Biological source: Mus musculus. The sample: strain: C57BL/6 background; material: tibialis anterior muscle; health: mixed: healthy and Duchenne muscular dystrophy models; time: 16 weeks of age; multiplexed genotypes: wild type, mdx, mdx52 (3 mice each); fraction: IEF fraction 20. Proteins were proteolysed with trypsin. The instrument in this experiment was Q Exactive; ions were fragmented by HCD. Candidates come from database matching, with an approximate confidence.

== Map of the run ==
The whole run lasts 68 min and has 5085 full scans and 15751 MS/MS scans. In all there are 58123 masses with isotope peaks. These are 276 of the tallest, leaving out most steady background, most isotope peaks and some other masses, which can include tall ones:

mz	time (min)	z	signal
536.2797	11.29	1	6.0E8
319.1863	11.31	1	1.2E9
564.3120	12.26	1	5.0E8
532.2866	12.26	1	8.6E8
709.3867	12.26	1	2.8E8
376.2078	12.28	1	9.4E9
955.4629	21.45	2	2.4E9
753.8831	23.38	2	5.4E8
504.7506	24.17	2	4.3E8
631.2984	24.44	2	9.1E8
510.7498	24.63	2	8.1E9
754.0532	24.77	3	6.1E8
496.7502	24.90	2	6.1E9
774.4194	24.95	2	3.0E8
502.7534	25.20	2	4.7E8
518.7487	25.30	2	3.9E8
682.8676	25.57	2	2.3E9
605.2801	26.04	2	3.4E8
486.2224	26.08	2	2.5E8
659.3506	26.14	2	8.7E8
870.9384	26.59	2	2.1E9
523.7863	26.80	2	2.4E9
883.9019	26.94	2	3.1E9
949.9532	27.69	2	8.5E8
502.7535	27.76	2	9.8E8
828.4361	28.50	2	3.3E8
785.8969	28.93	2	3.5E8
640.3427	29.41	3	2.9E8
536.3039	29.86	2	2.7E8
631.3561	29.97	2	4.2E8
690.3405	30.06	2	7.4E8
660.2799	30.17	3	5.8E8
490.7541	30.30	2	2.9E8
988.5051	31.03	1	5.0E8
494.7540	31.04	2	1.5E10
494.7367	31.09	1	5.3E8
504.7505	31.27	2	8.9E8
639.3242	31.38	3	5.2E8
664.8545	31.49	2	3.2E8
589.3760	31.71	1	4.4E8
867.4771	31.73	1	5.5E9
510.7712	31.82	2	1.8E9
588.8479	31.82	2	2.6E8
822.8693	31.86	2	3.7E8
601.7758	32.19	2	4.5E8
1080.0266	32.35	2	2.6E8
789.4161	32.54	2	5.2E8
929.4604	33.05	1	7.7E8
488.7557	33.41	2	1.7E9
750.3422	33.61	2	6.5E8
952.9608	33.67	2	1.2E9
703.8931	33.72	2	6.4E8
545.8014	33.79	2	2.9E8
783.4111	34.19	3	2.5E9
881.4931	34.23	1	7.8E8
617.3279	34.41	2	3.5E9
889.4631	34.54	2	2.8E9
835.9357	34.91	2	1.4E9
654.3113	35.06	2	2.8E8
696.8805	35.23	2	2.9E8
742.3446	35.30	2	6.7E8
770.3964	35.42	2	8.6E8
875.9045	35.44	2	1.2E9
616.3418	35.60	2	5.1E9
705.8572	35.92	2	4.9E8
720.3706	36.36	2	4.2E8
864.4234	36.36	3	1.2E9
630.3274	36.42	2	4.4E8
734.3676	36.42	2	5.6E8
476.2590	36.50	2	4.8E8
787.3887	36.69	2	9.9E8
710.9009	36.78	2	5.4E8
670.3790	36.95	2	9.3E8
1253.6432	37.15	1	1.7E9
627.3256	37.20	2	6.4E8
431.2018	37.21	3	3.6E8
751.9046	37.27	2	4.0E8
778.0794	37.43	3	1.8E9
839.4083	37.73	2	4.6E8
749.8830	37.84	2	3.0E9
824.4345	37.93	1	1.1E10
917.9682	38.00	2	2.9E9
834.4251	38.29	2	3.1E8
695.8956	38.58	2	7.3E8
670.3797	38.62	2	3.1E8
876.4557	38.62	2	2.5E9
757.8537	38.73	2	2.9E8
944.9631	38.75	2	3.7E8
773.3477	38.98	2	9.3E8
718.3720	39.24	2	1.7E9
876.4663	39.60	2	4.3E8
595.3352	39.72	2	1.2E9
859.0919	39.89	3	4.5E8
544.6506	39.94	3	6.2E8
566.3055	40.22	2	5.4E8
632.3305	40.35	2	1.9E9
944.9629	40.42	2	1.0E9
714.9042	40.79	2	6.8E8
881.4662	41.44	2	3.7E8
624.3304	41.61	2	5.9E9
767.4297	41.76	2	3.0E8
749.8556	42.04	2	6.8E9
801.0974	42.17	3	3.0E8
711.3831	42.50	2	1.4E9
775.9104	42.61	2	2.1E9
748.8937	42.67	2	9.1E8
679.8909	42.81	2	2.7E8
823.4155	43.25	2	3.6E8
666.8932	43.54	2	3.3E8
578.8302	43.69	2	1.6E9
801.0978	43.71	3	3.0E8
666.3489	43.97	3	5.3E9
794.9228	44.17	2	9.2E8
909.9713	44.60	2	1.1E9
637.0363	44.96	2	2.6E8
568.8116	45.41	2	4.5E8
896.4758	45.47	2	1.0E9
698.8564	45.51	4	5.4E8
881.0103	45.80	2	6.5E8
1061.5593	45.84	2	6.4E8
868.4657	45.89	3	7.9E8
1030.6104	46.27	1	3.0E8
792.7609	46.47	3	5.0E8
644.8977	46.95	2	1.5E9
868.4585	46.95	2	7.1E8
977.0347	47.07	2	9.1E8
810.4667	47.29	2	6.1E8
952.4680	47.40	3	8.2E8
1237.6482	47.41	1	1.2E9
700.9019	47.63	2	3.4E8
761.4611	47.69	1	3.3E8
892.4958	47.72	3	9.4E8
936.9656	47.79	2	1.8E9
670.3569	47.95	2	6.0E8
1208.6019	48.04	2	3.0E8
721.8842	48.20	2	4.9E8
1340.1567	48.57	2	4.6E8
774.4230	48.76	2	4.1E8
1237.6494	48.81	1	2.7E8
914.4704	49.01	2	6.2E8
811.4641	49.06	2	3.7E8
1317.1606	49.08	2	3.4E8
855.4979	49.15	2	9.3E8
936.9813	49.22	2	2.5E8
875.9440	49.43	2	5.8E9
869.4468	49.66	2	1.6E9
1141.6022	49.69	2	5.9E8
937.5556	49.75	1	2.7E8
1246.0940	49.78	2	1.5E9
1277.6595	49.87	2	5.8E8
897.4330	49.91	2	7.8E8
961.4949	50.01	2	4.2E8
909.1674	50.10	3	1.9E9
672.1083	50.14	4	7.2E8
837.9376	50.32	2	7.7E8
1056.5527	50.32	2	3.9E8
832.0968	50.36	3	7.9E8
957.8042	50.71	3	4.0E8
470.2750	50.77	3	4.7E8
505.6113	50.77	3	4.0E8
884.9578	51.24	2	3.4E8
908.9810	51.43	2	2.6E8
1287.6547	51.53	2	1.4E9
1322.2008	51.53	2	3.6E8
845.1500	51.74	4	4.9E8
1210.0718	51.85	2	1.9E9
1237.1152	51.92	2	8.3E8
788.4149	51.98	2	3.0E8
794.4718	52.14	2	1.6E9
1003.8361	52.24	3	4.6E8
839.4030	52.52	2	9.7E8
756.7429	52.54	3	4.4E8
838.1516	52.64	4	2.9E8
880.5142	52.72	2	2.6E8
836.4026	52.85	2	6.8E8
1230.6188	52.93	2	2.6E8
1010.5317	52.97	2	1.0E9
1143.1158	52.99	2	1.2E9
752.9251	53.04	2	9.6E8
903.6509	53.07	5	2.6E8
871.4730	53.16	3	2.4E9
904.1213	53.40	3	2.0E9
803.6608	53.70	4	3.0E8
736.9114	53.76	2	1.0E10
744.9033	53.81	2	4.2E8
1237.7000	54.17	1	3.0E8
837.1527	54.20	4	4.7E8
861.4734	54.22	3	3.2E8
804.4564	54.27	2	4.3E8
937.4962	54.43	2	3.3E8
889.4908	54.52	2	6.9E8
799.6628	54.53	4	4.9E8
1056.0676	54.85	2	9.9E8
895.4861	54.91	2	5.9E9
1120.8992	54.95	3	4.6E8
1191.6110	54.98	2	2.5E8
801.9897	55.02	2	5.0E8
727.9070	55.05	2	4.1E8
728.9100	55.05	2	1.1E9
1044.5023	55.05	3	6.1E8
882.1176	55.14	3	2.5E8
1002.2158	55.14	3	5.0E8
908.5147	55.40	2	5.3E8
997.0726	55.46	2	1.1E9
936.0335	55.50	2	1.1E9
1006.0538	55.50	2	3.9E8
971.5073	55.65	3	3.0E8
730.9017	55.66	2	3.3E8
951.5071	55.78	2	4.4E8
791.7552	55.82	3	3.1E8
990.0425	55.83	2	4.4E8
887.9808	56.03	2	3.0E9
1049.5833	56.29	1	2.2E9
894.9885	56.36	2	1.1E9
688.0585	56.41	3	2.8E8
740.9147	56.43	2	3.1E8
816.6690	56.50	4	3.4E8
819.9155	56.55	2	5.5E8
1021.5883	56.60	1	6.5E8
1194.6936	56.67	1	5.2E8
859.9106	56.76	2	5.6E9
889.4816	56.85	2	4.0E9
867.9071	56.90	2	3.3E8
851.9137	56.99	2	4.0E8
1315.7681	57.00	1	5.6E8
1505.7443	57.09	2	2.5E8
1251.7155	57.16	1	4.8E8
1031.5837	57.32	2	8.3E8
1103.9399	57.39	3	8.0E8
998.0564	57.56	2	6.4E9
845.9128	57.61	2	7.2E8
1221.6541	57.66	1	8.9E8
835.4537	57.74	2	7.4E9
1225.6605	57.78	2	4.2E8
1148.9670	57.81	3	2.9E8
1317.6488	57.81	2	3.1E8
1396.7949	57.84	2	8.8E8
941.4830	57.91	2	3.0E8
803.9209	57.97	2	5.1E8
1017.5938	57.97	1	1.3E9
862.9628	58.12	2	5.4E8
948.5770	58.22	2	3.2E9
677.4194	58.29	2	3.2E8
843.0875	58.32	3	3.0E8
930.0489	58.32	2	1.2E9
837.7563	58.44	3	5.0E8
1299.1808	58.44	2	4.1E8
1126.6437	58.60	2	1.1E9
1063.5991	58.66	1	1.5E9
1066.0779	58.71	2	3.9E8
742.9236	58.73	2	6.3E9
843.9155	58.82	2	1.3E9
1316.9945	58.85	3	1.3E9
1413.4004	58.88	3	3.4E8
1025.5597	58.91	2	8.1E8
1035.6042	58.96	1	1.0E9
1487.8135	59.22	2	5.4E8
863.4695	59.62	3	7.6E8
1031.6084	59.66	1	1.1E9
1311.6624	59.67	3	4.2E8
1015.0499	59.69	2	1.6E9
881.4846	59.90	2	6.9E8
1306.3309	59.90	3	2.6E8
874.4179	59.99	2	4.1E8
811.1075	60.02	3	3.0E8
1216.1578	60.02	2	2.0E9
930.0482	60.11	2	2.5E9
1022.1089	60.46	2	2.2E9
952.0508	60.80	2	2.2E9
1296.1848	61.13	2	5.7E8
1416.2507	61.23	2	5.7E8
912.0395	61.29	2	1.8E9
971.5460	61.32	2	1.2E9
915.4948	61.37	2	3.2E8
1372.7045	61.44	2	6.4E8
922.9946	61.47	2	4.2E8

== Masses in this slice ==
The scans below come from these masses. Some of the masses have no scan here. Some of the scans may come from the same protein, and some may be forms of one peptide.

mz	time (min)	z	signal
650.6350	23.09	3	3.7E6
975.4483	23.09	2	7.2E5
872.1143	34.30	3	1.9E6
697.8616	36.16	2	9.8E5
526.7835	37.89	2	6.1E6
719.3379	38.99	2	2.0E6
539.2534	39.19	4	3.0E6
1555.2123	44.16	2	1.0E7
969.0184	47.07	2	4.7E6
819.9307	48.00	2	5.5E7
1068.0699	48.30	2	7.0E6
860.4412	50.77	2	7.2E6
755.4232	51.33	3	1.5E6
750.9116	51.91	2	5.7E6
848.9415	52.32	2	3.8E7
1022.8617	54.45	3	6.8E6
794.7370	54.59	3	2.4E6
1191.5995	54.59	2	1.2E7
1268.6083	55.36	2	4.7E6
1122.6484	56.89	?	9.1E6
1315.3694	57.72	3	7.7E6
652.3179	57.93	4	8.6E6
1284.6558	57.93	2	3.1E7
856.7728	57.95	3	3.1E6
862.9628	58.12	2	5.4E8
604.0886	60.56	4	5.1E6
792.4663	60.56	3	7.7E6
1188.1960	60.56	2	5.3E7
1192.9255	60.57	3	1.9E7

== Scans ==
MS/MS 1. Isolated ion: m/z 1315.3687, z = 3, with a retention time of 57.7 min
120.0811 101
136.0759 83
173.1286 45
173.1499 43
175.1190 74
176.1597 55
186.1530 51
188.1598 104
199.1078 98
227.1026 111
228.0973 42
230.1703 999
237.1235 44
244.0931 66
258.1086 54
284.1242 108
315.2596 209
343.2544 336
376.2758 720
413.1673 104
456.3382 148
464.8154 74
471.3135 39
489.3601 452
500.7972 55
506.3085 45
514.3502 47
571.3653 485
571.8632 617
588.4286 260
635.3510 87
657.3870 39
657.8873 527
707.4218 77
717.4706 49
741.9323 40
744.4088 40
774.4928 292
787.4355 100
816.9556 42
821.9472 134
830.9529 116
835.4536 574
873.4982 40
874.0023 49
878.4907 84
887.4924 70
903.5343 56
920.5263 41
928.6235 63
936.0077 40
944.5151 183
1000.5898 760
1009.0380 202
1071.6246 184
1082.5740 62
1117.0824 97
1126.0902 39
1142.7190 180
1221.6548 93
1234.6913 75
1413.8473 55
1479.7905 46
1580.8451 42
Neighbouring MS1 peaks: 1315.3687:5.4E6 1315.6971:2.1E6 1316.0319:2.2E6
Best candidate: [TMT6plex]-IIDK[TMT6plex]VDGDVC[Carbamidomethyl]SLNEFSITGSTYAPEGEVLK[TMT6plex] 0.99
From: Sarcoplasmic/endoplasmic reticulum calcium ATPase 1 (Atp2a1, Q8R429)
Ion assignments:
120.0811  imm F
136.0759  imm Y
199.1078  internal-PE-CO
227.1026  internal-PE
230.1703  whole tag
244.0931  internal-NE
284.1242  internal-PEG
315.2596  a1
343.2544  b1
376.2758  y1
413.1673  internal-PEGE
456.3382  b2
464.8154  b4^2
489.3601  y2
500.7972  y7^2
514.3502  b5^2
571.3653  b3
571.8632  b6^2
588.4286  y3
657.8873  b8^2
707.4218  b9^2
717.4706  y4
774.4928  y5
787.4355  b10^2
821.9472  b11-H2O^2
830.9529  b11^2
878.4907  b12-H2O^2
887.4924  b12^2
903.5343  y6
928.6235  b4
936.0077  b13-NH3^2
944.5151  b13^2
1000.5898  y7
1009.0380  b14^2
1071.6246  y8
1082.5740  b15^2
1117.0824  b16-H2O^2
1126.0902  b16^2
1142.7190  b6
1234.6913  y9
1413.8473  b9
1479.7905  y12
1580.8451  y13

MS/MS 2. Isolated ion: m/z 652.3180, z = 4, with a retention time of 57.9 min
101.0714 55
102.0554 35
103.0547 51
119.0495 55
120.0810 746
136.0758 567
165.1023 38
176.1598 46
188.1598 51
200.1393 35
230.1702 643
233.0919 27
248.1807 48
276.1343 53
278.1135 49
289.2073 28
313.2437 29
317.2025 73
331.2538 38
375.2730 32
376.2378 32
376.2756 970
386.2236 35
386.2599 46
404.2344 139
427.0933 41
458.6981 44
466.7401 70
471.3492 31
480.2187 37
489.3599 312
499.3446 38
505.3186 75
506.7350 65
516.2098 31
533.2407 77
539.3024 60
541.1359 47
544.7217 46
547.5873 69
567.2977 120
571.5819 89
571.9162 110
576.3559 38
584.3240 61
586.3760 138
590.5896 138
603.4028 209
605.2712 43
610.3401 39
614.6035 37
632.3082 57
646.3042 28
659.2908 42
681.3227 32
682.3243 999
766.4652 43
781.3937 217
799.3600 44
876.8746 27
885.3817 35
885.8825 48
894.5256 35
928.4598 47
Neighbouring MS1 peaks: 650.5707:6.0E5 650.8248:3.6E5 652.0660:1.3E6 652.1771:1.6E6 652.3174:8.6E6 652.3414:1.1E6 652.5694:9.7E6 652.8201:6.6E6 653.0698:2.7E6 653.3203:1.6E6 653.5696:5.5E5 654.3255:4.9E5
Best candidate: [TMT6plex]-SSYDVFQLEFNDGAYNIK[TMT6plex] plus a calcium ion in place of two protons (+37.947 Da), site not determined 0.90
From: Fascin (Fscn1, Q61553)
Ion assignments:
101.0714  imm Q
102.0554  imm E
120.0810  imm F
136.0758  imm Y
230.1702  whole tag
276.1343  internal-FQ
278.1135  internal-YN
289.2073  a1
317.2025  b1
376.2378  a2
376.2756  y1
386.2236  b2-H2O
404.2344  b2
471.3492  y2-H2O
489.3599  y2
539.3024  a3
567.2977  b3
586.3760  y3-NH3
603.4028  y3
682.3243  b4
766.4652  y4
781.3937  b5
894.5256  y6
928.4598  b6

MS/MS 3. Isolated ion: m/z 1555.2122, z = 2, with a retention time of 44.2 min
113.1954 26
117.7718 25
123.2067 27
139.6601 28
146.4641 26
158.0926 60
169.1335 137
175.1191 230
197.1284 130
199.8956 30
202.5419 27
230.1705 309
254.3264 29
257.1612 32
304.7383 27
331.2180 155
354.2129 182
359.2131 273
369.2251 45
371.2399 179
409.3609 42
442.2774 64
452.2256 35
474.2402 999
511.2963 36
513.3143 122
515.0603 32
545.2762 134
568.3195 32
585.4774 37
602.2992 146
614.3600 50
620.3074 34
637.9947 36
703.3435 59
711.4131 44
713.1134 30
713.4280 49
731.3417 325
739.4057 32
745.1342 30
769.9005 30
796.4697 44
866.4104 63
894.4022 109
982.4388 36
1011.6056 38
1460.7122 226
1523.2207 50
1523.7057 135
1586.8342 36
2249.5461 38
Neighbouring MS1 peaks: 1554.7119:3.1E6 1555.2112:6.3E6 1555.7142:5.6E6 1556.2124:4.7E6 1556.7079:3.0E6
Best candidate: [TMT6plex]-EDAGEYSC[Carbamidomethyl]TC[Carbamidomethyl]GSQTTSATLM[Oxidation]VTAAPVR at M+1 0.90
From: Obscurin (Obscn, A2AAJ9)
Ion assignments:
158.0926  y1-NH3
169.1335  internal-PV-CO
175.1191  y1
197.1284  internal-PV
230.1705  whole tag
257.1612  y2-NH3
331.2180  a1
354.2129  y3-NH3
359.2131  b1
371.2399  y3
442.2774  y4
474.2402  b2
513.3143  y5
545.2762  b3
602.2992  b4
614.3600  y6
703.3435  a5
713.4280  y7
731.3417  b5
796.4697  y8-CH4SO
866.4104  a6
894.4022  b6

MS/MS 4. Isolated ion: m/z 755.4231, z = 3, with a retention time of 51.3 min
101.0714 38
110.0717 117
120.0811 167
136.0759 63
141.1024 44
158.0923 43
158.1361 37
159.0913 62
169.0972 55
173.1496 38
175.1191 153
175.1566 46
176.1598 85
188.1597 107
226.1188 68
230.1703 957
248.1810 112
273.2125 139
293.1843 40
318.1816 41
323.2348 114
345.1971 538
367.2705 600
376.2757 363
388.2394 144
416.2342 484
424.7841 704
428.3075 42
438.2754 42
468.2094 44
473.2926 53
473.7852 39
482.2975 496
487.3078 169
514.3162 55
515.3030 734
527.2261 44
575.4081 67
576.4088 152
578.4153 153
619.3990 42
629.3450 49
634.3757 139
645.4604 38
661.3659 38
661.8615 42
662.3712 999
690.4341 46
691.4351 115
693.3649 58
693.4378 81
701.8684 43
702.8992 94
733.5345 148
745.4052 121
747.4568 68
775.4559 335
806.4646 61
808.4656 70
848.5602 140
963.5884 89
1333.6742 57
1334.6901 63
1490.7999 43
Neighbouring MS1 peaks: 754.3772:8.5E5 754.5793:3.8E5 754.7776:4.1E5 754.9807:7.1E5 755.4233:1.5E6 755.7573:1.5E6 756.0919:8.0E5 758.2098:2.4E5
Best candidate: [TMT6plex]-DAVFIPAGWDN[Deamidated]DK[TMT6plex]K[TMT6plex] 0.99
From: Cytoplasmic dynein 1 light intermediate chain 1 (Dync1li1, Q8R1Q8)
Ion assignments:
120.0811  imm F
141.1024  internal-PA-CO
159.0913  imm W
169.0972  internal-PA
226.1188  internal-PAG
230.1703  whole tag
318.1816  internal-AVF
345.1971  b1
367.2705  y2^2
376.2757  y1
388.2394  a2
416.2342  b2
424.7841  y3^2
473.2926  y4-H2O^2
473.7852  y4-NH3^2
482.2975  y4^2
487.3078  a3
515.3030  b3
527.2261  internal-PAGWD
634.3757  a4
661.3659  y7^2
661.8615  y7^2+i
662.3712  b4
733.5345  y2
745.4052  y9^2
747.4568  a5
775.4559  b5
848.5602  y3
963.5884  y4

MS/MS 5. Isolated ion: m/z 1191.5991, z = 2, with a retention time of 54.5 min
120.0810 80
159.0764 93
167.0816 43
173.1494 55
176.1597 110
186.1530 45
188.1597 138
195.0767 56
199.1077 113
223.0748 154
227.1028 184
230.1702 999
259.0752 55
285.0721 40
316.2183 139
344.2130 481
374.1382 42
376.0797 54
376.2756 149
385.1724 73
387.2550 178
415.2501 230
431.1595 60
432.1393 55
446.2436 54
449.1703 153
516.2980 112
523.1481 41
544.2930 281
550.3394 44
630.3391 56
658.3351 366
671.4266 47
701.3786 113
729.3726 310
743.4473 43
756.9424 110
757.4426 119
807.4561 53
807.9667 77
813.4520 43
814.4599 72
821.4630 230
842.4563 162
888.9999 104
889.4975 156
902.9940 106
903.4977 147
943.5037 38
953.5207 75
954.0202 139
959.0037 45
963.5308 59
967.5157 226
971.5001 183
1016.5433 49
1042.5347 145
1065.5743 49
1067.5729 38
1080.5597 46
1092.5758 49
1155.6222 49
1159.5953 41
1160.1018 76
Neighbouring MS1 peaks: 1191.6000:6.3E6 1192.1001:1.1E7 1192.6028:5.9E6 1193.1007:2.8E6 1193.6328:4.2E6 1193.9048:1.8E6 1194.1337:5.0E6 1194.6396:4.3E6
Best candidate: [TMT6plex]-NAENAIEALK[TMT6plex]EYEPEM[Oxidation]G 0.99
From: Sarcoplasmic/endoplasmic reticulum calcium ATPase 1 (Atp2a1, Q8R429) (or a close relative)
Ion assignments:
159.0764  y2-CH4SO
199.1077  internal-EP-CO
223.0748  y2
227.1028  internal-EP
230.1702  whole tag
316.2183  a1
344.2130  b1
374.1382  internal-PEM[Oxidation]
385.1724  y4-CH4SO
387.2550  a2
415.2501  b2
431.1595  y4-H2O
449.1703  y4
516.2980  a3
544.2930  b3
630.3391  a4
658.3351  b4
671.4266  internal-EALK[TMT6plex]
701.3786  a5
729.3726  b5
756.9424  b10^2
757.4426  b10^2+i
814.4599  a6
821.4630  b11^2
842.4563  b6
902.9940  b12^2
903.4977  b12^2+i
943.5037  a7
959.0037  b13-NH3^2
967.5157  b13^2
971.5001  b7
1042.5347  b8
1080.5597  b15^2
1155.6222  b9
1159.5953  p-CH4SO^2
1160.1018  p-CH4SO^2+i

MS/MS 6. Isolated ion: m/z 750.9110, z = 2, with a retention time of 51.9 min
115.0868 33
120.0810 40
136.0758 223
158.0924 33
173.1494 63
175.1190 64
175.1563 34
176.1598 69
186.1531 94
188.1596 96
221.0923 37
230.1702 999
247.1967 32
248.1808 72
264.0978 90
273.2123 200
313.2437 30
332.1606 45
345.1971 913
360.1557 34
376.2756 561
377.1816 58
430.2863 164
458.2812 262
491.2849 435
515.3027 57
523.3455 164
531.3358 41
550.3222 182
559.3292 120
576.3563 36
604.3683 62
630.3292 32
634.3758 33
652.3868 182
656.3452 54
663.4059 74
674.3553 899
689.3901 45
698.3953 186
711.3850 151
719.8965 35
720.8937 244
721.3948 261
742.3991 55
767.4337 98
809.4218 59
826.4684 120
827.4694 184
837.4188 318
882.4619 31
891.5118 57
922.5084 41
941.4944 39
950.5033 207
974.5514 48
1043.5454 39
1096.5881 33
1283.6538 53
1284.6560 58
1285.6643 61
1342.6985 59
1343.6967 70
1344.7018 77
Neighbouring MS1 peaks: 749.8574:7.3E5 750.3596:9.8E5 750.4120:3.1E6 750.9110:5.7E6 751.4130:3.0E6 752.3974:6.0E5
Best candidate: [TMT6plex]-DIESHAENK[TMT6plex] 0.90
From: Chromatin-remodeling ATPase INO80 (Ino80, Q6ZPV2)
Ion assignments:
230.1702  whole tag
345.1971  b1
376.2756  y1
430.2863  a2
458.2812  b2
559.3292  a3
656.3452  b4-H2O
674.3553  b4
742.3991  p-NH3^2

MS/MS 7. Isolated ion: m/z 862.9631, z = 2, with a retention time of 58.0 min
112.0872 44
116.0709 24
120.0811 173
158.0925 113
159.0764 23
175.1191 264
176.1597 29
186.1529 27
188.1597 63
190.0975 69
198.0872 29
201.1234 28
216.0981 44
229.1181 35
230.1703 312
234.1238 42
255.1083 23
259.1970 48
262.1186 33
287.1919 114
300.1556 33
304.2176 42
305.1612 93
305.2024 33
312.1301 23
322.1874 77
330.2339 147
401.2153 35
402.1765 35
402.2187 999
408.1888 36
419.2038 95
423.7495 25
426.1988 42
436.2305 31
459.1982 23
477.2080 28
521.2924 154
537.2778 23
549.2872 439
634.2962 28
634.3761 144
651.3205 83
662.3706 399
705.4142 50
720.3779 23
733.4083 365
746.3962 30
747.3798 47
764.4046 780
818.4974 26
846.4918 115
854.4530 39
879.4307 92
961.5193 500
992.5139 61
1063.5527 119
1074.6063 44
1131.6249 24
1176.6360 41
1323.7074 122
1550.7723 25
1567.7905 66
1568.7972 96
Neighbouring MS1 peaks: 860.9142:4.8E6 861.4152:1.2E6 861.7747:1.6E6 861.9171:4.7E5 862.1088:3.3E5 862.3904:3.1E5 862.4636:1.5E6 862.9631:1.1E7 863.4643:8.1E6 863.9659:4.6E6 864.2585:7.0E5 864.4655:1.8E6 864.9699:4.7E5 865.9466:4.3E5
Best candidate: [TMT6plex]-GDFLALDLGGTNFR 0.99
From: Hexokinase-2 (Hk2, O08528) (or a close relative)
Ion assignments:
112.0872  imm R-NH3
120.0811  imm F
158.0925  y1-NH3
159.0764  internal-GT
175.1191  y1
198.0872  internal-TN-H2O
201.1234  internal-LD-CO
216.0981  internal-TN
229.1181  internal-LD
230.1703  whole tag
234.1238  internal-NF-CO
259.1970  a1
262.1186  internal-NF
287.1919  b1
300.1556  internal-ALD
305.1612  y2-NH3
322.1874  y2
402.2187  b2
419.2038  y3-NH3
436.2305  y3
521.2924  a3
537.2778  y4
549.2872  b3
634.2962  y6-NH3
634.3761  a4
651.3205  y6
662.3706  b4
705.4142  a5
733.4083  b5
746.3962  y7-H2O
747.3798  y7-NH3
764.4046  y7
818.4974  a6
846.4918  b6
854.4530  p-NH3^2
879.4307  y8
961.5193  b7
992.5139  y9
1063.5527  y10
1074.6063  b8
1131.6249  b9
1176.6360  y11
1323.7074  y12

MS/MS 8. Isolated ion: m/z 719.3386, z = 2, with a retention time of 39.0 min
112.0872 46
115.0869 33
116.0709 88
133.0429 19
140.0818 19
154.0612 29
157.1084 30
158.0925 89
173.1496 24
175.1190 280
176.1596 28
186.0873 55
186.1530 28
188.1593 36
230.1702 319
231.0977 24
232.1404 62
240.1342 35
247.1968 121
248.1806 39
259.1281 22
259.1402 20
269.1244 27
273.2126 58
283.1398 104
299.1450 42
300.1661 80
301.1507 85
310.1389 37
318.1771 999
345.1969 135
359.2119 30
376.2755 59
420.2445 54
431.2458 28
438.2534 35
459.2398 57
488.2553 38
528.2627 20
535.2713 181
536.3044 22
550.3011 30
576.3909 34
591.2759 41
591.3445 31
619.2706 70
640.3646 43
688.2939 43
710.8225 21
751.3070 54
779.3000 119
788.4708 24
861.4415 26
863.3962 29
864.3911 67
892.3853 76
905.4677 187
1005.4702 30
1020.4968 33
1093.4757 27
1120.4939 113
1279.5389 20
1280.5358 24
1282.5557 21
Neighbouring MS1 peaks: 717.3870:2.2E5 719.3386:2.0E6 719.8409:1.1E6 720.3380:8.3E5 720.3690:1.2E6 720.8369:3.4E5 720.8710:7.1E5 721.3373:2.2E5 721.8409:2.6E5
Best candidate: [TMT6plex]-DNC[Carbamidomethyl]C[Carbamidomethyl]ILDE[Methyl]R 0.90
From: Fibrinogen gamma chain (Fgg, Q8VCM7)
Ion assignments:
112.0872  imm R-NH3
133.0429  imm C(cam)
157.1084  y1-H2O
158.0925  y1-NH3
175.1190  y1
230.1702  whole tag
300.1661  y2-H2O
301.1507  y2-NH3
318.1771  y2
345.1969  b1
431.2458  a2
459.2398  b2
591.2759  a3
619.2706  b3
710.8225  p-NH3^2
751.3070  a4
779.3000  b4
864.3911  a5
892.3853  b5
1005.4702  b6
1093.4757  y8
1120.4939  b7

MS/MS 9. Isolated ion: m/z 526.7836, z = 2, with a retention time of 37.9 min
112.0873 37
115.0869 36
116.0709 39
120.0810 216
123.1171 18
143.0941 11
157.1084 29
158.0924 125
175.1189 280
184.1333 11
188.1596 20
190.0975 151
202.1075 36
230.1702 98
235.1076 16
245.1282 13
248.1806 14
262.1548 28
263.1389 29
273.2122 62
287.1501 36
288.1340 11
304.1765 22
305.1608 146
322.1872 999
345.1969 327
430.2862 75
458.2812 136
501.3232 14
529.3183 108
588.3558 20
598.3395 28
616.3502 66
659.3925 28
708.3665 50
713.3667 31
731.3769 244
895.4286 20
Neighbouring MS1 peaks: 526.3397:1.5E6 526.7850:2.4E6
Best candidate: [TMT6plex]-DIASDFR 0.99
From: Nebulin-related-anchoring protein (Nrap, Q80XB4)
Ion assignments:
112.0873  imm R-NH3
120.0810  imm F
157.1084  y1-H2O
158.0924  y1-NH3
175.1189  y1
230.1702  whole tag
304.1765  y2-H2O
305.1608  y2-NH3
322.1872  y2
345.1969  b1
430.2862  a2
458.2812  b2
501.3232  a3
529.3183  b3
588.3558  a4
598.3395  b4-H2O
616.3502  b4
708.3665  y6
713.3667  b5-H2O
731.3769  b5

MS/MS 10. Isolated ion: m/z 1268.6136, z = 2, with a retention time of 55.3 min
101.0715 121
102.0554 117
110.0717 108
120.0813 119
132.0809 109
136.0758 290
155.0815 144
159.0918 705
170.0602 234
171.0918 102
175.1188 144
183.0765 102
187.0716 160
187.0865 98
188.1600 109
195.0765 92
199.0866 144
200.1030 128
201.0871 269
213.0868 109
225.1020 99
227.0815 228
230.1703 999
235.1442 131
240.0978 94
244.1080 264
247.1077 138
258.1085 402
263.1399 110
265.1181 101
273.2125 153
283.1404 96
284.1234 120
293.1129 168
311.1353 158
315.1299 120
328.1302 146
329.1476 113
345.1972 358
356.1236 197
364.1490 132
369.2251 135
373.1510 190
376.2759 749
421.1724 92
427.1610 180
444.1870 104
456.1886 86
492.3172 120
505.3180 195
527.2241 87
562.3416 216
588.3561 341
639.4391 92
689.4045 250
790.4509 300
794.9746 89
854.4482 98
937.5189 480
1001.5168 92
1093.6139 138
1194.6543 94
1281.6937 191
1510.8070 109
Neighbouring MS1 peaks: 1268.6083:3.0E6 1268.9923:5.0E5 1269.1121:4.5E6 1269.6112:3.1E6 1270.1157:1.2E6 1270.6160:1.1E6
Best candidate: WGEAGAEYVVESTGVFTTM[Oxidation]EK[TMT6plex] 0.85; alternatively none of these 0.15
From: Glyceraldehyde-3-phosphate dehydrogenase (Gapdh, P16858)
Ion assignments:
102.0554  imm E
120.0813  imm F
136.0758  imm Y
159.0918  imm W
200.1030  internal-AGA
230.1703  whole tag
240.0978  internal-GEA-H2O
244.1080  b2
258.1085  internal-GEA
315.1299  internal-GEAG
329.1476  internal-EAGA
364.1490  internal-AEY
373.1510  b3
376.2759  y1
421.1724  internal-GAEY
444.1870  b4
505.3180  y2
588.3561  y3-CH4SO
689.4045  y4-CH4SO
790.4509  y5-CH4SO
854.4482  y5
937.5189  y6-CH4SO
1001.5168  y6
1093.6139  y8-CH4SO
1194.6543  y9-CH4SO
1281.6937  y10-CH4SO

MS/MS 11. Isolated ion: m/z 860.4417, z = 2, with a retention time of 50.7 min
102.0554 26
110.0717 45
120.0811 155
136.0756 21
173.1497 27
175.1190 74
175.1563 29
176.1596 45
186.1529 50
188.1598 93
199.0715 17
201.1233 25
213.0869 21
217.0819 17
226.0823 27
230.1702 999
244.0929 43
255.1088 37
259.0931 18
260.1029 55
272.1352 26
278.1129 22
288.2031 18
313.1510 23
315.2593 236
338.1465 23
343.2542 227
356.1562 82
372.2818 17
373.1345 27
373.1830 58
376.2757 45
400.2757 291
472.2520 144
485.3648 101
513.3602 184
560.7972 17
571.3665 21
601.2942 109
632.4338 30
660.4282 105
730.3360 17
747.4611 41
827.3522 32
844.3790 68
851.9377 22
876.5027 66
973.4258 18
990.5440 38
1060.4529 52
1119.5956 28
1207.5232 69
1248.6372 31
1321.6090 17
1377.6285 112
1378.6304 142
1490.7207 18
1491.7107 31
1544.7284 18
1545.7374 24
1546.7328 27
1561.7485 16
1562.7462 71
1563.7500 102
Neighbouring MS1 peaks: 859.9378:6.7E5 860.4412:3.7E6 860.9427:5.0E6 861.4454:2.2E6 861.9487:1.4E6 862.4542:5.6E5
Best candidate: [TMT6plex]-IGIFSENEEVTD[Dehydrated]R 0.90
From: Sarcoplasmic/endoplasmic reticulum calcium ATPase 1 (Atp2a1, Q8R429)
Ion assignments:
102.0554  imm E
120.0811  imm F
175.1190  y1
199.0715  internal-TD[Dehydrated]
201.1233  internal-VT
217.0819  internal-SE
226.0823  internal-EN-H2O
230.1702  whole tag
244.0929  internal-EN
255.1088  y2-NH3
259.0931  internal-EE
272.1352  y2
315.2593  a1
343.2542  b1
356.1562  y3-NH3
372.2818  a2
373.1345  internal-ENE
373.1830  y3
400.2757  b2
472.2520  y4
485.3648  a3
513.3602  b3
601.2942  y5
632.4338  a4
660.4282  b4
730.3360  y6
747.4611  b5
827.3522  y7-NH3
844.3790  y7
876.5027  b6
973.4258  y8
990.5440  b7
1060.4529  y9
1119.5956  b8
1207.5232  y10
1248.6372  b9
1377.6285  y12
1378.6304  y12+i

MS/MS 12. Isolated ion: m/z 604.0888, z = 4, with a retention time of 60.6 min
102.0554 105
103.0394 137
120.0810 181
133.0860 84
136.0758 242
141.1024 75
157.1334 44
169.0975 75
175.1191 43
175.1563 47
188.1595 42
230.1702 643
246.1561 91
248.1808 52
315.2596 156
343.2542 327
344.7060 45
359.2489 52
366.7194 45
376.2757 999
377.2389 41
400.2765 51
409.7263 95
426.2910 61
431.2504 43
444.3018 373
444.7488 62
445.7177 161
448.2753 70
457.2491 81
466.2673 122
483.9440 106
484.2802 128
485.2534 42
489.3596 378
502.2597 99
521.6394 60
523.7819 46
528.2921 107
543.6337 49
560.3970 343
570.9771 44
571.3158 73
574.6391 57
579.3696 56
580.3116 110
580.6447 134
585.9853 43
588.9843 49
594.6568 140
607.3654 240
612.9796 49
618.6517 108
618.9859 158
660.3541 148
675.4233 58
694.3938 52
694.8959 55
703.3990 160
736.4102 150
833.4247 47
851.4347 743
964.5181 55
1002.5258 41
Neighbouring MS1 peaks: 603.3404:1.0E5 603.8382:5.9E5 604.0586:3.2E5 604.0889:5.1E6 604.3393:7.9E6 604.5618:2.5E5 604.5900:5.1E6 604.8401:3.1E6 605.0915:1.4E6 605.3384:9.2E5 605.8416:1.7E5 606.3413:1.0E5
Best candidate: [TMT6plex]-ITYEDLPAIITIQDAIK[TMT6plex], carrying a calcium ion in place of two protons (+37.947 Da) at an undetermined site 0.90
From: Xanthine dehydrogenase/oxidase (Xdh, Q00519)
Ion assignments:
102.0554  imm E
136.0758  imm Y
141.1024  internal-PA-CO
169.0975  internal-PA
230.1702  whole tag
315.2596  a1
343.2542  b1
359.2489  y1-NH3
376.2757  y1
426.2910  b2-H2O
444.3018  b2
489.3596  y2
560.3970  y3
579.3696  a3
607.3654  b3
736.4102  b4
833.4247  b5-H2O
851.4347  b5
964.5181  b6

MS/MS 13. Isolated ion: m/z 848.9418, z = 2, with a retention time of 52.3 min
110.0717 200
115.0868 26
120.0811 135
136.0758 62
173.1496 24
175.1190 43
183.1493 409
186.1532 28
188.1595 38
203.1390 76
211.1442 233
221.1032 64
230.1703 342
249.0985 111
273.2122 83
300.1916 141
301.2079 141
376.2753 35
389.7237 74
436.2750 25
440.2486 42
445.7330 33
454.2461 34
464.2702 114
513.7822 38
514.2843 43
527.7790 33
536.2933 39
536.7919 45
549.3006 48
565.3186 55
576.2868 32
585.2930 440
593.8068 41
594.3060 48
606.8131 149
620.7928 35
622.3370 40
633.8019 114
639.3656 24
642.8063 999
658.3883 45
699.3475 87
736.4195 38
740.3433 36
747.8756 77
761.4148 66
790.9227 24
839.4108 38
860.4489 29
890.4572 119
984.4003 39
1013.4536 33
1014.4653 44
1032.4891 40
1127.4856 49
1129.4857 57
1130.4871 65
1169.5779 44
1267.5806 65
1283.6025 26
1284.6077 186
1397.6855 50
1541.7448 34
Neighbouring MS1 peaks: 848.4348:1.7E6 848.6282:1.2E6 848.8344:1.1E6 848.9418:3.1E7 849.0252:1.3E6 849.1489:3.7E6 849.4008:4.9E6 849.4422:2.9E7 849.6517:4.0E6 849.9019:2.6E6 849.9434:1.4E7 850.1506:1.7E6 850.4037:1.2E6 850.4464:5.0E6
Best candidate: [TMT6plex]-AYTGREFDDLPLA 0.99
From: Sarcoplasmic/endoplasmic reticulum calcium ATPase 1 (Atp2a1, Q8R429)
Ion assignments:
120.0811  imm F
136.0758  imm Y
183.1493  internal-LP-CO
203.1390  y2
211.1442  internal-LP
230.1703  whole tag
273.2122  a1
300.1916  y3
301.2079  b1
436.2750  a2
445.7330  b6-NH3^2
454.2461  b6^2
464.2702  b2
527.7790  b7^2
565.3186  b3
576.2868  b8-H2O^2
585.2930  b8^2
622.3370  b4
633.8019  b9-H2O^2
642.8063  b9^2
699.3475  b10^2
747.8756  b11^2
761.4148  b5-NH3
890.4572  b6-NH3
1169.5779  b8
1267.5806  b9-NH3
1284.6077  b9
1397.6855  b10

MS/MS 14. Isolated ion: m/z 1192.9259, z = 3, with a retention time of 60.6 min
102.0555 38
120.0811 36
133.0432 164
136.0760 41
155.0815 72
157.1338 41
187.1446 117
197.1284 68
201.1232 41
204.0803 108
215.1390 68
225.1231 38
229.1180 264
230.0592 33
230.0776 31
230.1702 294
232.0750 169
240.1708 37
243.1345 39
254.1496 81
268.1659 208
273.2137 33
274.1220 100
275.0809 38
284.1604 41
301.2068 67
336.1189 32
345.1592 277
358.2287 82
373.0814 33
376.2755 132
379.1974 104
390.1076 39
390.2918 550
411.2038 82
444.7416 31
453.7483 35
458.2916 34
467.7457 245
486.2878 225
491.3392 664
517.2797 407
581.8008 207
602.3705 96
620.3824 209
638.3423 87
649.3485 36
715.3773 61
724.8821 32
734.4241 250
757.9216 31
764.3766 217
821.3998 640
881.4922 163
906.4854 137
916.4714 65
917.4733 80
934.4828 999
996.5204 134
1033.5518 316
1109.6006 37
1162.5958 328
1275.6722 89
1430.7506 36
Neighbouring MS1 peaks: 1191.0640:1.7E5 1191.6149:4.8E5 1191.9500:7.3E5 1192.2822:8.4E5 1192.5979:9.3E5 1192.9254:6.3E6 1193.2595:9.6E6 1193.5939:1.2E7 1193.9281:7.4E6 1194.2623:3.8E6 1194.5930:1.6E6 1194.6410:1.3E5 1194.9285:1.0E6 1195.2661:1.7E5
Best candidate: unidentified

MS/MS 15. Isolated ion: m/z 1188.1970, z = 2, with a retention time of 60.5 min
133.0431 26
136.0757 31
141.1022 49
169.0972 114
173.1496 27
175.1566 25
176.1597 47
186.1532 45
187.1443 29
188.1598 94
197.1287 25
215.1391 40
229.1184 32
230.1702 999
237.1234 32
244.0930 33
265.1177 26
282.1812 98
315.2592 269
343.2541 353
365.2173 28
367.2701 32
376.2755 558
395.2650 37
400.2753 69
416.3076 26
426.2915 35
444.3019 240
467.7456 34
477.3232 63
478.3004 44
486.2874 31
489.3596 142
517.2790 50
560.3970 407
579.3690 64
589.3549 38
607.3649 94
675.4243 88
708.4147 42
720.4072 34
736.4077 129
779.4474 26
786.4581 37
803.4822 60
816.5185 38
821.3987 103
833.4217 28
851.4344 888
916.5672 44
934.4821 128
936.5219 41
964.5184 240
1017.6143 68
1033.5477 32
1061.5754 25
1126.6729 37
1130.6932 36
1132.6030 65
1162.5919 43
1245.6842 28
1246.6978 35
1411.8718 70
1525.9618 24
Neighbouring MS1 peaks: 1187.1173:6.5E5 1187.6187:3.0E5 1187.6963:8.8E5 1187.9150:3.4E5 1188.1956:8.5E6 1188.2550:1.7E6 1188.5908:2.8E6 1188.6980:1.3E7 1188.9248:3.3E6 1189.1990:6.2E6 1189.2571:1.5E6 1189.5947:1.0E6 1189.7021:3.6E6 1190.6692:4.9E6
Compared with scan 12, the neutral mass is about 37.95 Da lighter. The peaks in common include scan 12's b2, b3, b4, b5, b6, y1, y2 and y3.
Best candidate: [TMT6plex]-ITYEDLPAIITIQDAIK[TMT6plex] 0.99
From: Xanthine dehydrogenase/oxidase (Xdh, Q00519)
Ion assignments:
136.0757  imm Y
141.1022  internal-PA-CO
169.0972  internal-PA
187.1443  internal-IT-CO
197.1287  internal-IT-H2O
215.1391  internal-IT
229.1184  internal-DL
230.1702  whole tag
237.1234  internal-TY-CO
244.0930  internal-QD
265.1177  internal-TY
282.1812  internal-LPA
315.2592  a1
343.2541  b1
376.2755  y1
395.2650  internal-LPAI
416.3076  a2
426.2915  b2-H2O
444.3019  b2
489.3596  y2
560.3970  y3
579.3690  a3
589.3549  b3-H2O
607.3649  b3
675.4243  y4
708.4147  a4
736.4077  b4
786.4581  y5-NH3
803.4822  y5
833.4217  b5-H2O
851.4344  b5
916.5672  y6
936.5219  a6
964.5184  b6
1017.6143  y7
1061.5754  b7
1130.6932  y8
1132.6030  b8
1245.6842  b9
1246.6978  b9+i
1411.8718  y11

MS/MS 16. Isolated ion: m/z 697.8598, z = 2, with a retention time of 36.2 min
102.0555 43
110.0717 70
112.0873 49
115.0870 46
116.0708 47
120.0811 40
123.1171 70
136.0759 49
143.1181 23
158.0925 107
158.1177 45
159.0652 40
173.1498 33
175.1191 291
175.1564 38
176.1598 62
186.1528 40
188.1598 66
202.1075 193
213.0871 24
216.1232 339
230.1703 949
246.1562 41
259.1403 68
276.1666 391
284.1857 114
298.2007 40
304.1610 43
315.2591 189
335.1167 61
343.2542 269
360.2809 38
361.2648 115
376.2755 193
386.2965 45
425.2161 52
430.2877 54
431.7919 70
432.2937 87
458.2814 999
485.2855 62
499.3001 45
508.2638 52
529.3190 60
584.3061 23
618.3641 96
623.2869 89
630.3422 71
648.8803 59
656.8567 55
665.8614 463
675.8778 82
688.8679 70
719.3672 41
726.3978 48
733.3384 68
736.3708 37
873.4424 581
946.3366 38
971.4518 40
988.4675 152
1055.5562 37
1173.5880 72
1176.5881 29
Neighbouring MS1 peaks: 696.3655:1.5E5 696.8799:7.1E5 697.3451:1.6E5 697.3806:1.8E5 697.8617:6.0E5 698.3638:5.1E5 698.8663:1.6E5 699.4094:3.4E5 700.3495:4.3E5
Best candidate: [TMT6plex]-LN[Deamidated]AM[Oxidation]NISETR 0.99
From: Nebulin-related-anchoring protein (Nrap, Q80XB4)
Ion assignments:
102.0555  imm E
112.0873  imm R-NH3
158.0925  y1-NH3
175.1191  y1
230.1703  whole tag
259.1403  y2-NH3
276.1666  y2
315.2591  a1
343.2542  b1
430.2877  a2
458.2814  b2
529.3190  b3
665.8614  p-CH4SO^2
719.3672  y6
726.3978  b5-CH4SO
873.4424  y8-CH4SO
988.4675  y9-CH4SO
1055.5562  b8-CH4SO

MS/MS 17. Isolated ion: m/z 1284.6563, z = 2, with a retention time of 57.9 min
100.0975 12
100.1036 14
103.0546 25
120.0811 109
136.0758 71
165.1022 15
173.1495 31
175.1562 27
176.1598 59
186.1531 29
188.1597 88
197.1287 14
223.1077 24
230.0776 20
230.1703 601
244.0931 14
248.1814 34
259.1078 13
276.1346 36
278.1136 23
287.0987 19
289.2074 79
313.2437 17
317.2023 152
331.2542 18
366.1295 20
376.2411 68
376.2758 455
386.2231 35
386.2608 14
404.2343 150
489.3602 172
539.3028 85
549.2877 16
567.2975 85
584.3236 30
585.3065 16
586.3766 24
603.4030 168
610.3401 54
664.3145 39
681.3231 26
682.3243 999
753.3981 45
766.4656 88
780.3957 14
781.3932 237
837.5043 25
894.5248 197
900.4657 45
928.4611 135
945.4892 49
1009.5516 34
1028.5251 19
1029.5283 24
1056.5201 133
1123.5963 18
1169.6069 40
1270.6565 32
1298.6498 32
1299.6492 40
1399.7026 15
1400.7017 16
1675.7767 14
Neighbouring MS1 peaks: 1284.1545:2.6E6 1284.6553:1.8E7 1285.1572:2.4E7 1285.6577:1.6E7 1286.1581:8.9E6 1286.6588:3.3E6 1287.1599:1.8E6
Against scan 2, the neutral mass is about 37.94 Da lighter. Shared peaks include scan 2's b4, b5, b6, y1, y2, y3, y4 and y6.
Best candidate: [TMT6plex]-SSYDVFQLEFNDGAYNIK[TMT6plex] 0.99
From: Fascin (Fscn1, Q61553)
Ion assignments:
120.0811  imm F
136.0758  imm Y
230.0776  internal-ND
230.1703  whole tag
244.0931  internal-DGA
276.1346  internal-FQ
278.1136  internal-YN
287.0987  internal-NDG
289.2074  a1
317.2023  b1
366.1295  internal-SYD
376.2411  a2
376.2758  y1
386.2231  b2-H2O
404.2343  b2
489.3602  y2
539.3028  a3
549.2877  b3-H2O
567.2975  b3
586.3766  y3-NH3
603.4030  y3
664.3145  b4-H2O
682.3243  b4
753.3981  a5
766.4656  y4
781.3932  b5
837.5043  y5
894.5248  y6
900.4657  a6
928.4611  b6
1009.5516  y7
1028.5251  a7
1029.5283  a7+i
1056.5201  b7
1123.5963  y8
1169.6069  b8
1270.6565  y9
1298.6498  b9
1299.6492  b9+i
1399.7026  y10
1400.7017  y10+i

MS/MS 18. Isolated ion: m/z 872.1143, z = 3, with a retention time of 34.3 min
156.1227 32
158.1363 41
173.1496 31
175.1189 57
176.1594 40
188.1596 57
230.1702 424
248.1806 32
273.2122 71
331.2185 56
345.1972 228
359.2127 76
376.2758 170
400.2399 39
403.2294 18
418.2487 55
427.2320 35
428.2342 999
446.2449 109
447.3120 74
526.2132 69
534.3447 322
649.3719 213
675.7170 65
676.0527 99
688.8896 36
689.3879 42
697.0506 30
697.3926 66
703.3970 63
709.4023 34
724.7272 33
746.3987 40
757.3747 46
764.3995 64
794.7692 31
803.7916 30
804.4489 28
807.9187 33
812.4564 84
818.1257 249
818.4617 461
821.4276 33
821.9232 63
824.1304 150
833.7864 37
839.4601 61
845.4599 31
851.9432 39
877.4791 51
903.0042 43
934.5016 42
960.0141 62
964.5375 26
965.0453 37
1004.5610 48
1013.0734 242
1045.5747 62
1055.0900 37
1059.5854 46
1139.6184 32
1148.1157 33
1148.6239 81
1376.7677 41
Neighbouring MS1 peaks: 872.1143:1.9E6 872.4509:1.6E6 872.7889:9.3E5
Best candidate: [TMT6plex]-DT[Phospho]PPK[TMT6plex]REEM[Oxidation]VLDDSAK[TMT6plex] 0.85; alternatively none of these 0.15
From: Sarcoplasmic/endoplasmic reticulum calcium ATPase 1 (Atp2a1, Q8R429)
Ion assignments:
230.1702  whole tag
345.1972  b1
376.2758  y1
428.2342  b2-H3PO4
447.3120  y2
526.2132  b2
534.3447  y3
649.3719  y4
697.0506  y14^3
697.3926  b8-H3PO4^2
764.3995  y5
839.4601  p-H3PO4^3
877.4791  y6
934.5016  b12-H3PO4^2
1059.5854  y8-CH4SO

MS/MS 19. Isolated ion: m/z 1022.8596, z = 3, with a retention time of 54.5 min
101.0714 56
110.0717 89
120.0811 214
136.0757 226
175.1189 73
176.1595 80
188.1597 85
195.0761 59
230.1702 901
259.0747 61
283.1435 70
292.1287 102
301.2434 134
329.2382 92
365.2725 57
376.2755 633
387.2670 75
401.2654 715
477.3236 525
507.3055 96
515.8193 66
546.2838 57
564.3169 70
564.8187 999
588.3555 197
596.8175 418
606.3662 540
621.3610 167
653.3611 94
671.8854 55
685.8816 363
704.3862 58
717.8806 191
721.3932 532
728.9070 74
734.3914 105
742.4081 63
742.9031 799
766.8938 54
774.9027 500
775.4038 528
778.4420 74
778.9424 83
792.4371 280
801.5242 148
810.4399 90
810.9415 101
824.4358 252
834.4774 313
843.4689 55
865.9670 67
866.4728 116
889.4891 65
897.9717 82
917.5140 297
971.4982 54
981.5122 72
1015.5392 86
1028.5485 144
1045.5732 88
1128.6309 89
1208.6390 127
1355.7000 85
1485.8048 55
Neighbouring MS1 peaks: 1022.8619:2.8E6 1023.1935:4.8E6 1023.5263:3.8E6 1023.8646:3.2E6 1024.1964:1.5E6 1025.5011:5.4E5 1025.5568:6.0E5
Best candidate: [TMT6plex]-VK[TMT6plex]DM[Oxidation]EDLENVFYQM[Oxidation]IDETK[TMT6plex] 0.99
From: Complement factor B (Cfb, P04186)
Ion assignments:
101.0714  imm Q
120.0811  imm F
136.0757  imm Y
230.1702  whole tag
292.1287  internal-YQ
301.2434  a1
329.2382  b1
376.2755  y1
401.2654  b3^2
477.3236  y2
546.2838  y7-H2O^2
588.3555  y3-H2O
596.8175  b6^2
606.3662  y3
653.3611  b7^2
717.8806  b8^2
721.3932  y4
774.9027  b9^2
775.4038  b9^2+i
801.5242  b3
824.4358  b10^2
834.4774  y5
897.9717  b11^2
917.5140  y6-CH4SO
981.5122  y6
1045.5732  y7-CH4SO
1128.6309  b6-CH4SO
1208.6390  y8-CH4SO
1355.7000  y9-CH4SO

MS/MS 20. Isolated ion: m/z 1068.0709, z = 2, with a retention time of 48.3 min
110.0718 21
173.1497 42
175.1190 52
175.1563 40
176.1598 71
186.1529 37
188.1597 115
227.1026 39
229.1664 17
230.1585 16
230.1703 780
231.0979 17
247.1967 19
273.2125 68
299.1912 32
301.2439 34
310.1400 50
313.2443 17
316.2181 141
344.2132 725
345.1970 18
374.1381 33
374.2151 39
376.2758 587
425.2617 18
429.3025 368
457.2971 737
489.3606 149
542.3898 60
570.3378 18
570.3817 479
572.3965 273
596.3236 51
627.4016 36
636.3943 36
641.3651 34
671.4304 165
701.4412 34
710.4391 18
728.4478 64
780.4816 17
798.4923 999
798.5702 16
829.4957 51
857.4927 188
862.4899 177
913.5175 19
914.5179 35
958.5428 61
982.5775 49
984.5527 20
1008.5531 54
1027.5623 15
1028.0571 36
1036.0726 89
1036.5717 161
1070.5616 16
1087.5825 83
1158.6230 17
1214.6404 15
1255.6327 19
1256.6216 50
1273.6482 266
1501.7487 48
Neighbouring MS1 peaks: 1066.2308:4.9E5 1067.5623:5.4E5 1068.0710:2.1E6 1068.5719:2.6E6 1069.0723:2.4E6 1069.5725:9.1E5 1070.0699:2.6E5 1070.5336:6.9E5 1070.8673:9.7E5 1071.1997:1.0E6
Best candidate: [TMT6plex]-NLLTGETEADPEM[Oxidation]IK[TMT6plex] 0.99
From: Putative lipid scramblase CLPTM1 (Clptm1, Q8VBZ3)
Ion assignments:
227.1026  internal-PE
230.1703  whole tag
231.0979  internal-ET
316.2181  a1
344.2132  b1
374.1381  internal-PEM[Oxidation]
376.2758  y1
429.3025  a2
457.2971  b2
489.3606  y2
542.3898  a3
570.3817  b3
572.3965  y3-CH4SO
636.3943  y3
671.4304  b4
701.4412  y4-CH4SO
710.4391  b5-H2O
728.4478  b5
798.4923  y5-CH4SO
829.4957  a6
857.4927  b6
862.4899  y5
913.5175  y6-CH4SO
958.5428  b7
984.5527  y7-CH4SO
1036.0726  p-CH4SO^2
1036.5717  p-CH4SO^2+i
1070.5616  b8-NH3
1087.5825  b8
1158.6230  b9
1214.6404  y9-CH4SO
1255.6327  b10-H2O
1256.6216  b10-NH3
1273.6482  b10
1501.7487  y12-CH4SO

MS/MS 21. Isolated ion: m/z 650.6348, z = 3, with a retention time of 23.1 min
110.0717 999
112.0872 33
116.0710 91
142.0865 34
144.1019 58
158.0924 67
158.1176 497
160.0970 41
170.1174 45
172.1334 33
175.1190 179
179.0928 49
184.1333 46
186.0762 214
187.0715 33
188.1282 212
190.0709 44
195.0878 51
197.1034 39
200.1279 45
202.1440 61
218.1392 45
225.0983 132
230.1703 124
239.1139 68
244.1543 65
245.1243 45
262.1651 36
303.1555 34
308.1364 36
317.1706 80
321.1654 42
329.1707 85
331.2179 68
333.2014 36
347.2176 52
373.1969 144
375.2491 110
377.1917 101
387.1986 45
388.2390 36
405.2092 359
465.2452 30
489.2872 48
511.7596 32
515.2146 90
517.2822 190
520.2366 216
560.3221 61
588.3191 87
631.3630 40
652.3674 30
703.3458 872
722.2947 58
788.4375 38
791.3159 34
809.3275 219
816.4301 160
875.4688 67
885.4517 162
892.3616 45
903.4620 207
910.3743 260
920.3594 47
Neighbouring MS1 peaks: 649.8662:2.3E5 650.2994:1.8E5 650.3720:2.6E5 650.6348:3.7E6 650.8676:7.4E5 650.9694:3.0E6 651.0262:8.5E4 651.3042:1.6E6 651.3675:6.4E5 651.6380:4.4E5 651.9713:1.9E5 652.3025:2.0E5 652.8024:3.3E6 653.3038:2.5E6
Best candidate: [TMT6plex]-TGEADLSHTSSDDE[Methyl]SR 0.90
From: Obscurin (Obscn, A2AAJ9)
Ion assignments:
110.0717  imm H
112.0872  imm R-NH3
158.0924  y1-NH3
175.1190  y1
187.0715  internal-GE
197.1034  internal-SH-CO
225.0983  internal-SH
230.1703  whole tag
239.1139  internal-HT
245.1243  y2-NH3
331.2179  b1
387.1986  y3-H2O
388.2390  b2
405.2092  y3
489.2872  a3
511.7596  b8-H2O^2
515.2146  y9-H2O^2
517.2822  b3
520.2366  y4
560.3221  a4
588.3191  b4
703.3458  b5
722.2947  y6
788.4375  a6
791.3159  y7-H2O
809.3275  y7
816.4301  b6
875.4688  a7
885.4517  b7-H2O
892.3616  y8-H2O
903.4620  b7
910.3743  y8

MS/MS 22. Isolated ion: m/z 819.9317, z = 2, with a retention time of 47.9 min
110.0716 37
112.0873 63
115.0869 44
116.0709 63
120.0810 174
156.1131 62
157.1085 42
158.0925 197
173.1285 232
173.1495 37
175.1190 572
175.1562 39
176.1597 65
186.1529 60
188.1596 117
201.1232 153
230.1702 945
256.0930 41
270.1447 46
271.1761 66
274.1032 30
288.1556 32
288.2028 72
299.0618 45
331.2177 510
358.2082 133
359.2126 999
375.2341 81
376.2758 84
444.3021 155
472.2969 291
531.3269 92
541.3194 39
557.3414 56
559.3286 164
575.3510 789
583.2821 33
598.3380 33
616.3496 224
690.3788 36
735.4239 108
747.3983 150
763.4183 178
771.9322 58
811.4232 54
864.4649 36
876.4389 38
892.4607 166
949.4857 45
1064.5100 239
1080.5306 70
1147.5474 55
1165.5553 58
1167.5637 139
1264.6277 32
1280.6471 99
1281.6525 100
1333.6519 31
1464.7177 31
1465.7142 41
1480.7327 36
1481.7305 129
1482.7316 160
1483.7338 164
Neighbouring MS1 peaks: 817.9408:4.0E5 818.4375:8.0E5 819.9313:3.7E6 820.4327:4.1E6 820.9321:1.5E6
Best candidate: [TMT6plex]-EISGFEGDTVSLR 0.99
From: CMRF35-like molecule 9 (Cd300lg, Q1ERP8)
Ion assignments:
112.0873  imm R-NH3
120.0810  imm F
157.1085  y1-H2O
158.0925  y1-NH3
173.1285  internal-IS-CO
175.1190  y1
201.1232  internal-IS
230.1702  whole tag
256.0930  internal-GDT-H2O
270.1447  internal-TVS-H2O
271.1761  y2-NH3
274.1032  internal-GDT
288.1556  internal-TVS
288.2028  y2
331.2177  a1
358.2082  y3-NH3
359.2126  b1
375.2341  y3
444.3021  a2
472.2969  b2
541.3194  b3-H2O
557.3414  y5-H2O
559.3286  b3
575.3510  y5
598.3380  b4-H2O
616.3496  b4
690.3788  y6
735.4239  a5
747.3983  y7
763.4183  b5
811.4232  p-NH3^2
864.4649  a6
876.4389  y8
892.4607  b6
949.4857  b7
1064.5100  b8
1080.5306  y10
1147.5474  b9-H2O
1165.5553  b9
1167.5637  y11
1264.6277  b10
1280.6471  y12
1281.6525  y12+i
1333.6519  b11-H2O

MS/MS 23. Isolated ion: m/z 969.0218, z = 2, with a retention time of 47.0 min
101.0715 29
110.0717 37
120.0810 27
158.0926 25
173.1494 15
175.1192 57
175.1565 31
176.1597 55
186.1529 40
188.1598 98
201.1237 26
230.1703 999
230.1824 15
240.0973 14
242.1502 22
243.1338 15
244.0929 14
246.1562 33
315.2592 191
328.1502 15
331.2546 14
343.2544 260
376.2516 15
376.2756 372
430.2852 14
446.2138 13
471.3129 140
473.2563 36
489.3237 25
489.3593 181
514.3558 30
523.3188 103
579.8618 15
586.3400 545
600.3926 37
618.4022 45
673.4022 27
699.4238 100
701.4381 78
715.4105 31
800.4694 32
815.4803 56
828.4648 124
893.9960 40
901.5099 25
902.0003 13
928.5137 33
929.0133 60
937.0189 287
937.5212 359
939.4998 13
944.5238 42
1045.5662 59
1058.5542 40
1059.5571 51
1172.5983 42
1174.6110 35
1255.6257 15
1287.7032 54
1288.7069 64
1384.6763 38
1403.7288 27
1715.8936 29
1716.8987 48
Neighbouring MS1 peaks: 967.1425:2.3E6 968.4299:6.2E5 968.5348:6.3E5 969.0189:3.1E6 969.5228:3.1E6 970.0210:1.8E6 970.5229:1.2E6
Best candidate: [TMT6plex]-IQDLETENM[Oxidation]ELK[TMT6plex] 0.99
From: PTB domain-containing engulfment adapter protein 1 (Gulp1, Q8K2A1)
Ion assignments:
101.0715  imm Q
230.1703  whole tag
315.2592  a1
343.2544  b1
376.2756  y1
471.3129  b2
489.3593  y2
586.3400  b3
600.3926  y3-H2O
618.4022  y3
699.4238  b4
701.4381  y4-CH4SO
800.4694  a5
815.4803  y5-CH4SO
828.4648  b5
937.0189  p-CH4SO^2
937.5212  p-CH4SO^2+i
944.5238  y6-CH4SO
1045.5662  y7-CH4SO
1058.5542  b7
1059.5571  b7+i
1172.5983  b8
1174.6110  y8-CH4SO
1287.7032  y9-CH4SO
1288.7069  y9-CH4SO+i
1384.6763  b10-CH4SO

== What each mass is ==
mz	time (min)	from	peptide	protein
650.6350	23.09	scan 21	[TMT6plex]-TGEADLSHTSSDDE[Methyl]SR	Obscn
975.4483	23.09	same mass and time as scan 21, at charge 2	[TMT6plex]-TGEADLSHTSSDDE[Methyl]SR	Obscn
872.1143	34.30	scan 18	[TMT6plex]-DT[Phospho]PPK[TMT6plex]REEM[Oxidation]VLDDSAK[TMT6plex]	Atp2a1
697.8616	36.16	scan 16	[TMT6plex]-LN[Deamidated]AM[Oxidation]NISETR	Nrap
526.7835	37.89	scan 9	[TMT6plex]-DIASDFR	Nrap
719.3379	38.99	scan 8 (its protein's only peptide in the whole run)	[TMT6plex]-DNC[Carbamidomethyl]C[Carbamidomethyl]ILDE[Methyl]R	Fgg (rests on one peptide)
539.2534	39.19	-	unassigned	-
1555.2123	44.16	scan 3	[TMT6plex]-EDAGEYSC[Carbamidomethyl]TC[Carbamidomethyl]GSQTTSATLM[Oxidation]VTAAPVR at M+1	Obscn
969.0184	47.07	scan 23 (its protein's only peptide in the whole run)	[TMT6plex]-IQDLETENM[Oxidation]ELK[TMT6plex]	Gulp1 (rests on one peptide)
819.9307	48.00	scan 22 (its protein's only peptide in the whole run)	[TMT6plex]-EISGFEGDTVSLR	Cd300lg (rests on one peptide)
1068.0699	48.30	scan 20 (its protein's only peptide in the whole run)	[TMT6plex]-NLLTGETEADPEM[Oxidation]IK[TMT6plex]	Clptm1 (rests on one peptide)
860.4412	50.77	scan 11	[TMT6plex]-IGIFSENEEVTD[Dehydrated]R	Atp2a1
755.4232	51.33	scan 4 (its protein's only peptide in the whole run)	[TMT6plex]-DAVFIPAGWDN[Deamidated]DK[TMT6plex]K[TMT6plex]	Dync1li1 (rests on one peptide)
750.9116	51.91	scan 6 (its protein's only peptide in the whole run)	[TMT6plex]-DIESHAENK[TMT6plex]	Ino80 (rests on one peptide)
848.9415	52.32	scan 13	[TMT6plex]-AYTGREFDDLPLA	Atp2a1
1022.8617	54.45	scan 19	[TMT6plex]-VK[TMT6plex]DM[Oxidation]EDLENVFYQM[Oxidation]IDETK[TMT6plex]	Cfb
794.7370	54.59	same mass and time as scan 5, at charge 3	[TMT6plex]-NAENAIEALK[TMT6plex]EYEPEM[Oxidation]G	Atp2a1 (or a close relative)
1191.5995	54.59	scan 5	[TMT6plex]-NAENAIEALK[TMT6plex]EYEPEM[Oxidation]G	Atp2a1 (or a close relative)
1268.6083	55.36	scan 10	WGEAGAEYVVESTGVFTTM[Oxidation]EK[TMT6plex]	Gapdh
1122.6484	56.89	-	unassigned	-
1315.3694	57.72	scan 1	[TMT6plex]-IIDK[TMT6plex]VDGDVC[Carbamidomethyl]SLNEFSITGSTYAPEGEVLK[TMT6plex]	Atp2a1
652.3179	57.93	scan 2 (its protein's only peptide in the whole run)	[TMT6plex]-SSYDVFQLEFNDGAYNIK[TMT6plex] and a calcium ion in place of two protons (+37.947 Da), position not fixed by the fragments	Fscn1 (rests on one peptide)
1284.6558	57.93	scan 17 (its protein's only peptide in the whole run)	[TMT6plex]-SSYDVFQLEFNDGAYNIK[TMT6plex]	Fscn1 (rests on one peptide)
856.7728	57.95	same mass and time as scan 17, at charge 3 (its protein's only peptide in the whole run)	[TMT6plex]-SSYDVFQLEFNDGAYNIK[TMT6plex]	Fscn1 (rests on one peptide)
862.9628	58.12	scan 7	[TMT6plex]-GDFLALDLGGTNFR	Hk2 (or a close relative)
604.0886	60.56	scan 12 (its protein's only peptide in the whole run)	[TMT6plex]-ITYEDLPAIITIQDAIK[TMT6plex], carrying a calcium ion in place of two protons (+37.947 Da) at an undetermined site	Xdh (rests on one peptide)
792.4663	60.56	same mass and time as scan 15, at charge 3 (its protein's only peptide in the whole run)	[TMT6plex]-ITYEDLPAIITIQDAIK[TMT6plex]	Xdh (rests on one peptide)
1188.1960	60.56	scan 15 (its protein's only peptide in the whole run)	[TMT6plex]-ITYEDLPAIITIQDAIK[TMT6plex]	Xdh (rests on one peptide)
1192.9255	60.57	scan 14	unassigned	-

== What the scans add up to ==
- Scans 1, 5, 11, 13 and 18: 5 peptides of Sarcoplasmic/endoplasmic reticulum calcium ATPase 1 (Atp2a1, Q8R429). These scans cover residues 111-127, 368-397, 568-583 and 639-664 of its 994 residues. 1 of the peptides could also come from a close relative.
- Scans 3 and 21: 2 peptides of Obscurin (Obscn, A2AAJ9). These scans cover residues 4899-4925 and 5744-5759 of its 8886 residues.
- Scans 9 and 16: 2 peptides of Nebulin-related-anchoring protein (Nrap, Q80XB4). These scans cover residues 1016-1025 and 1541-1547 of its 1728 residues.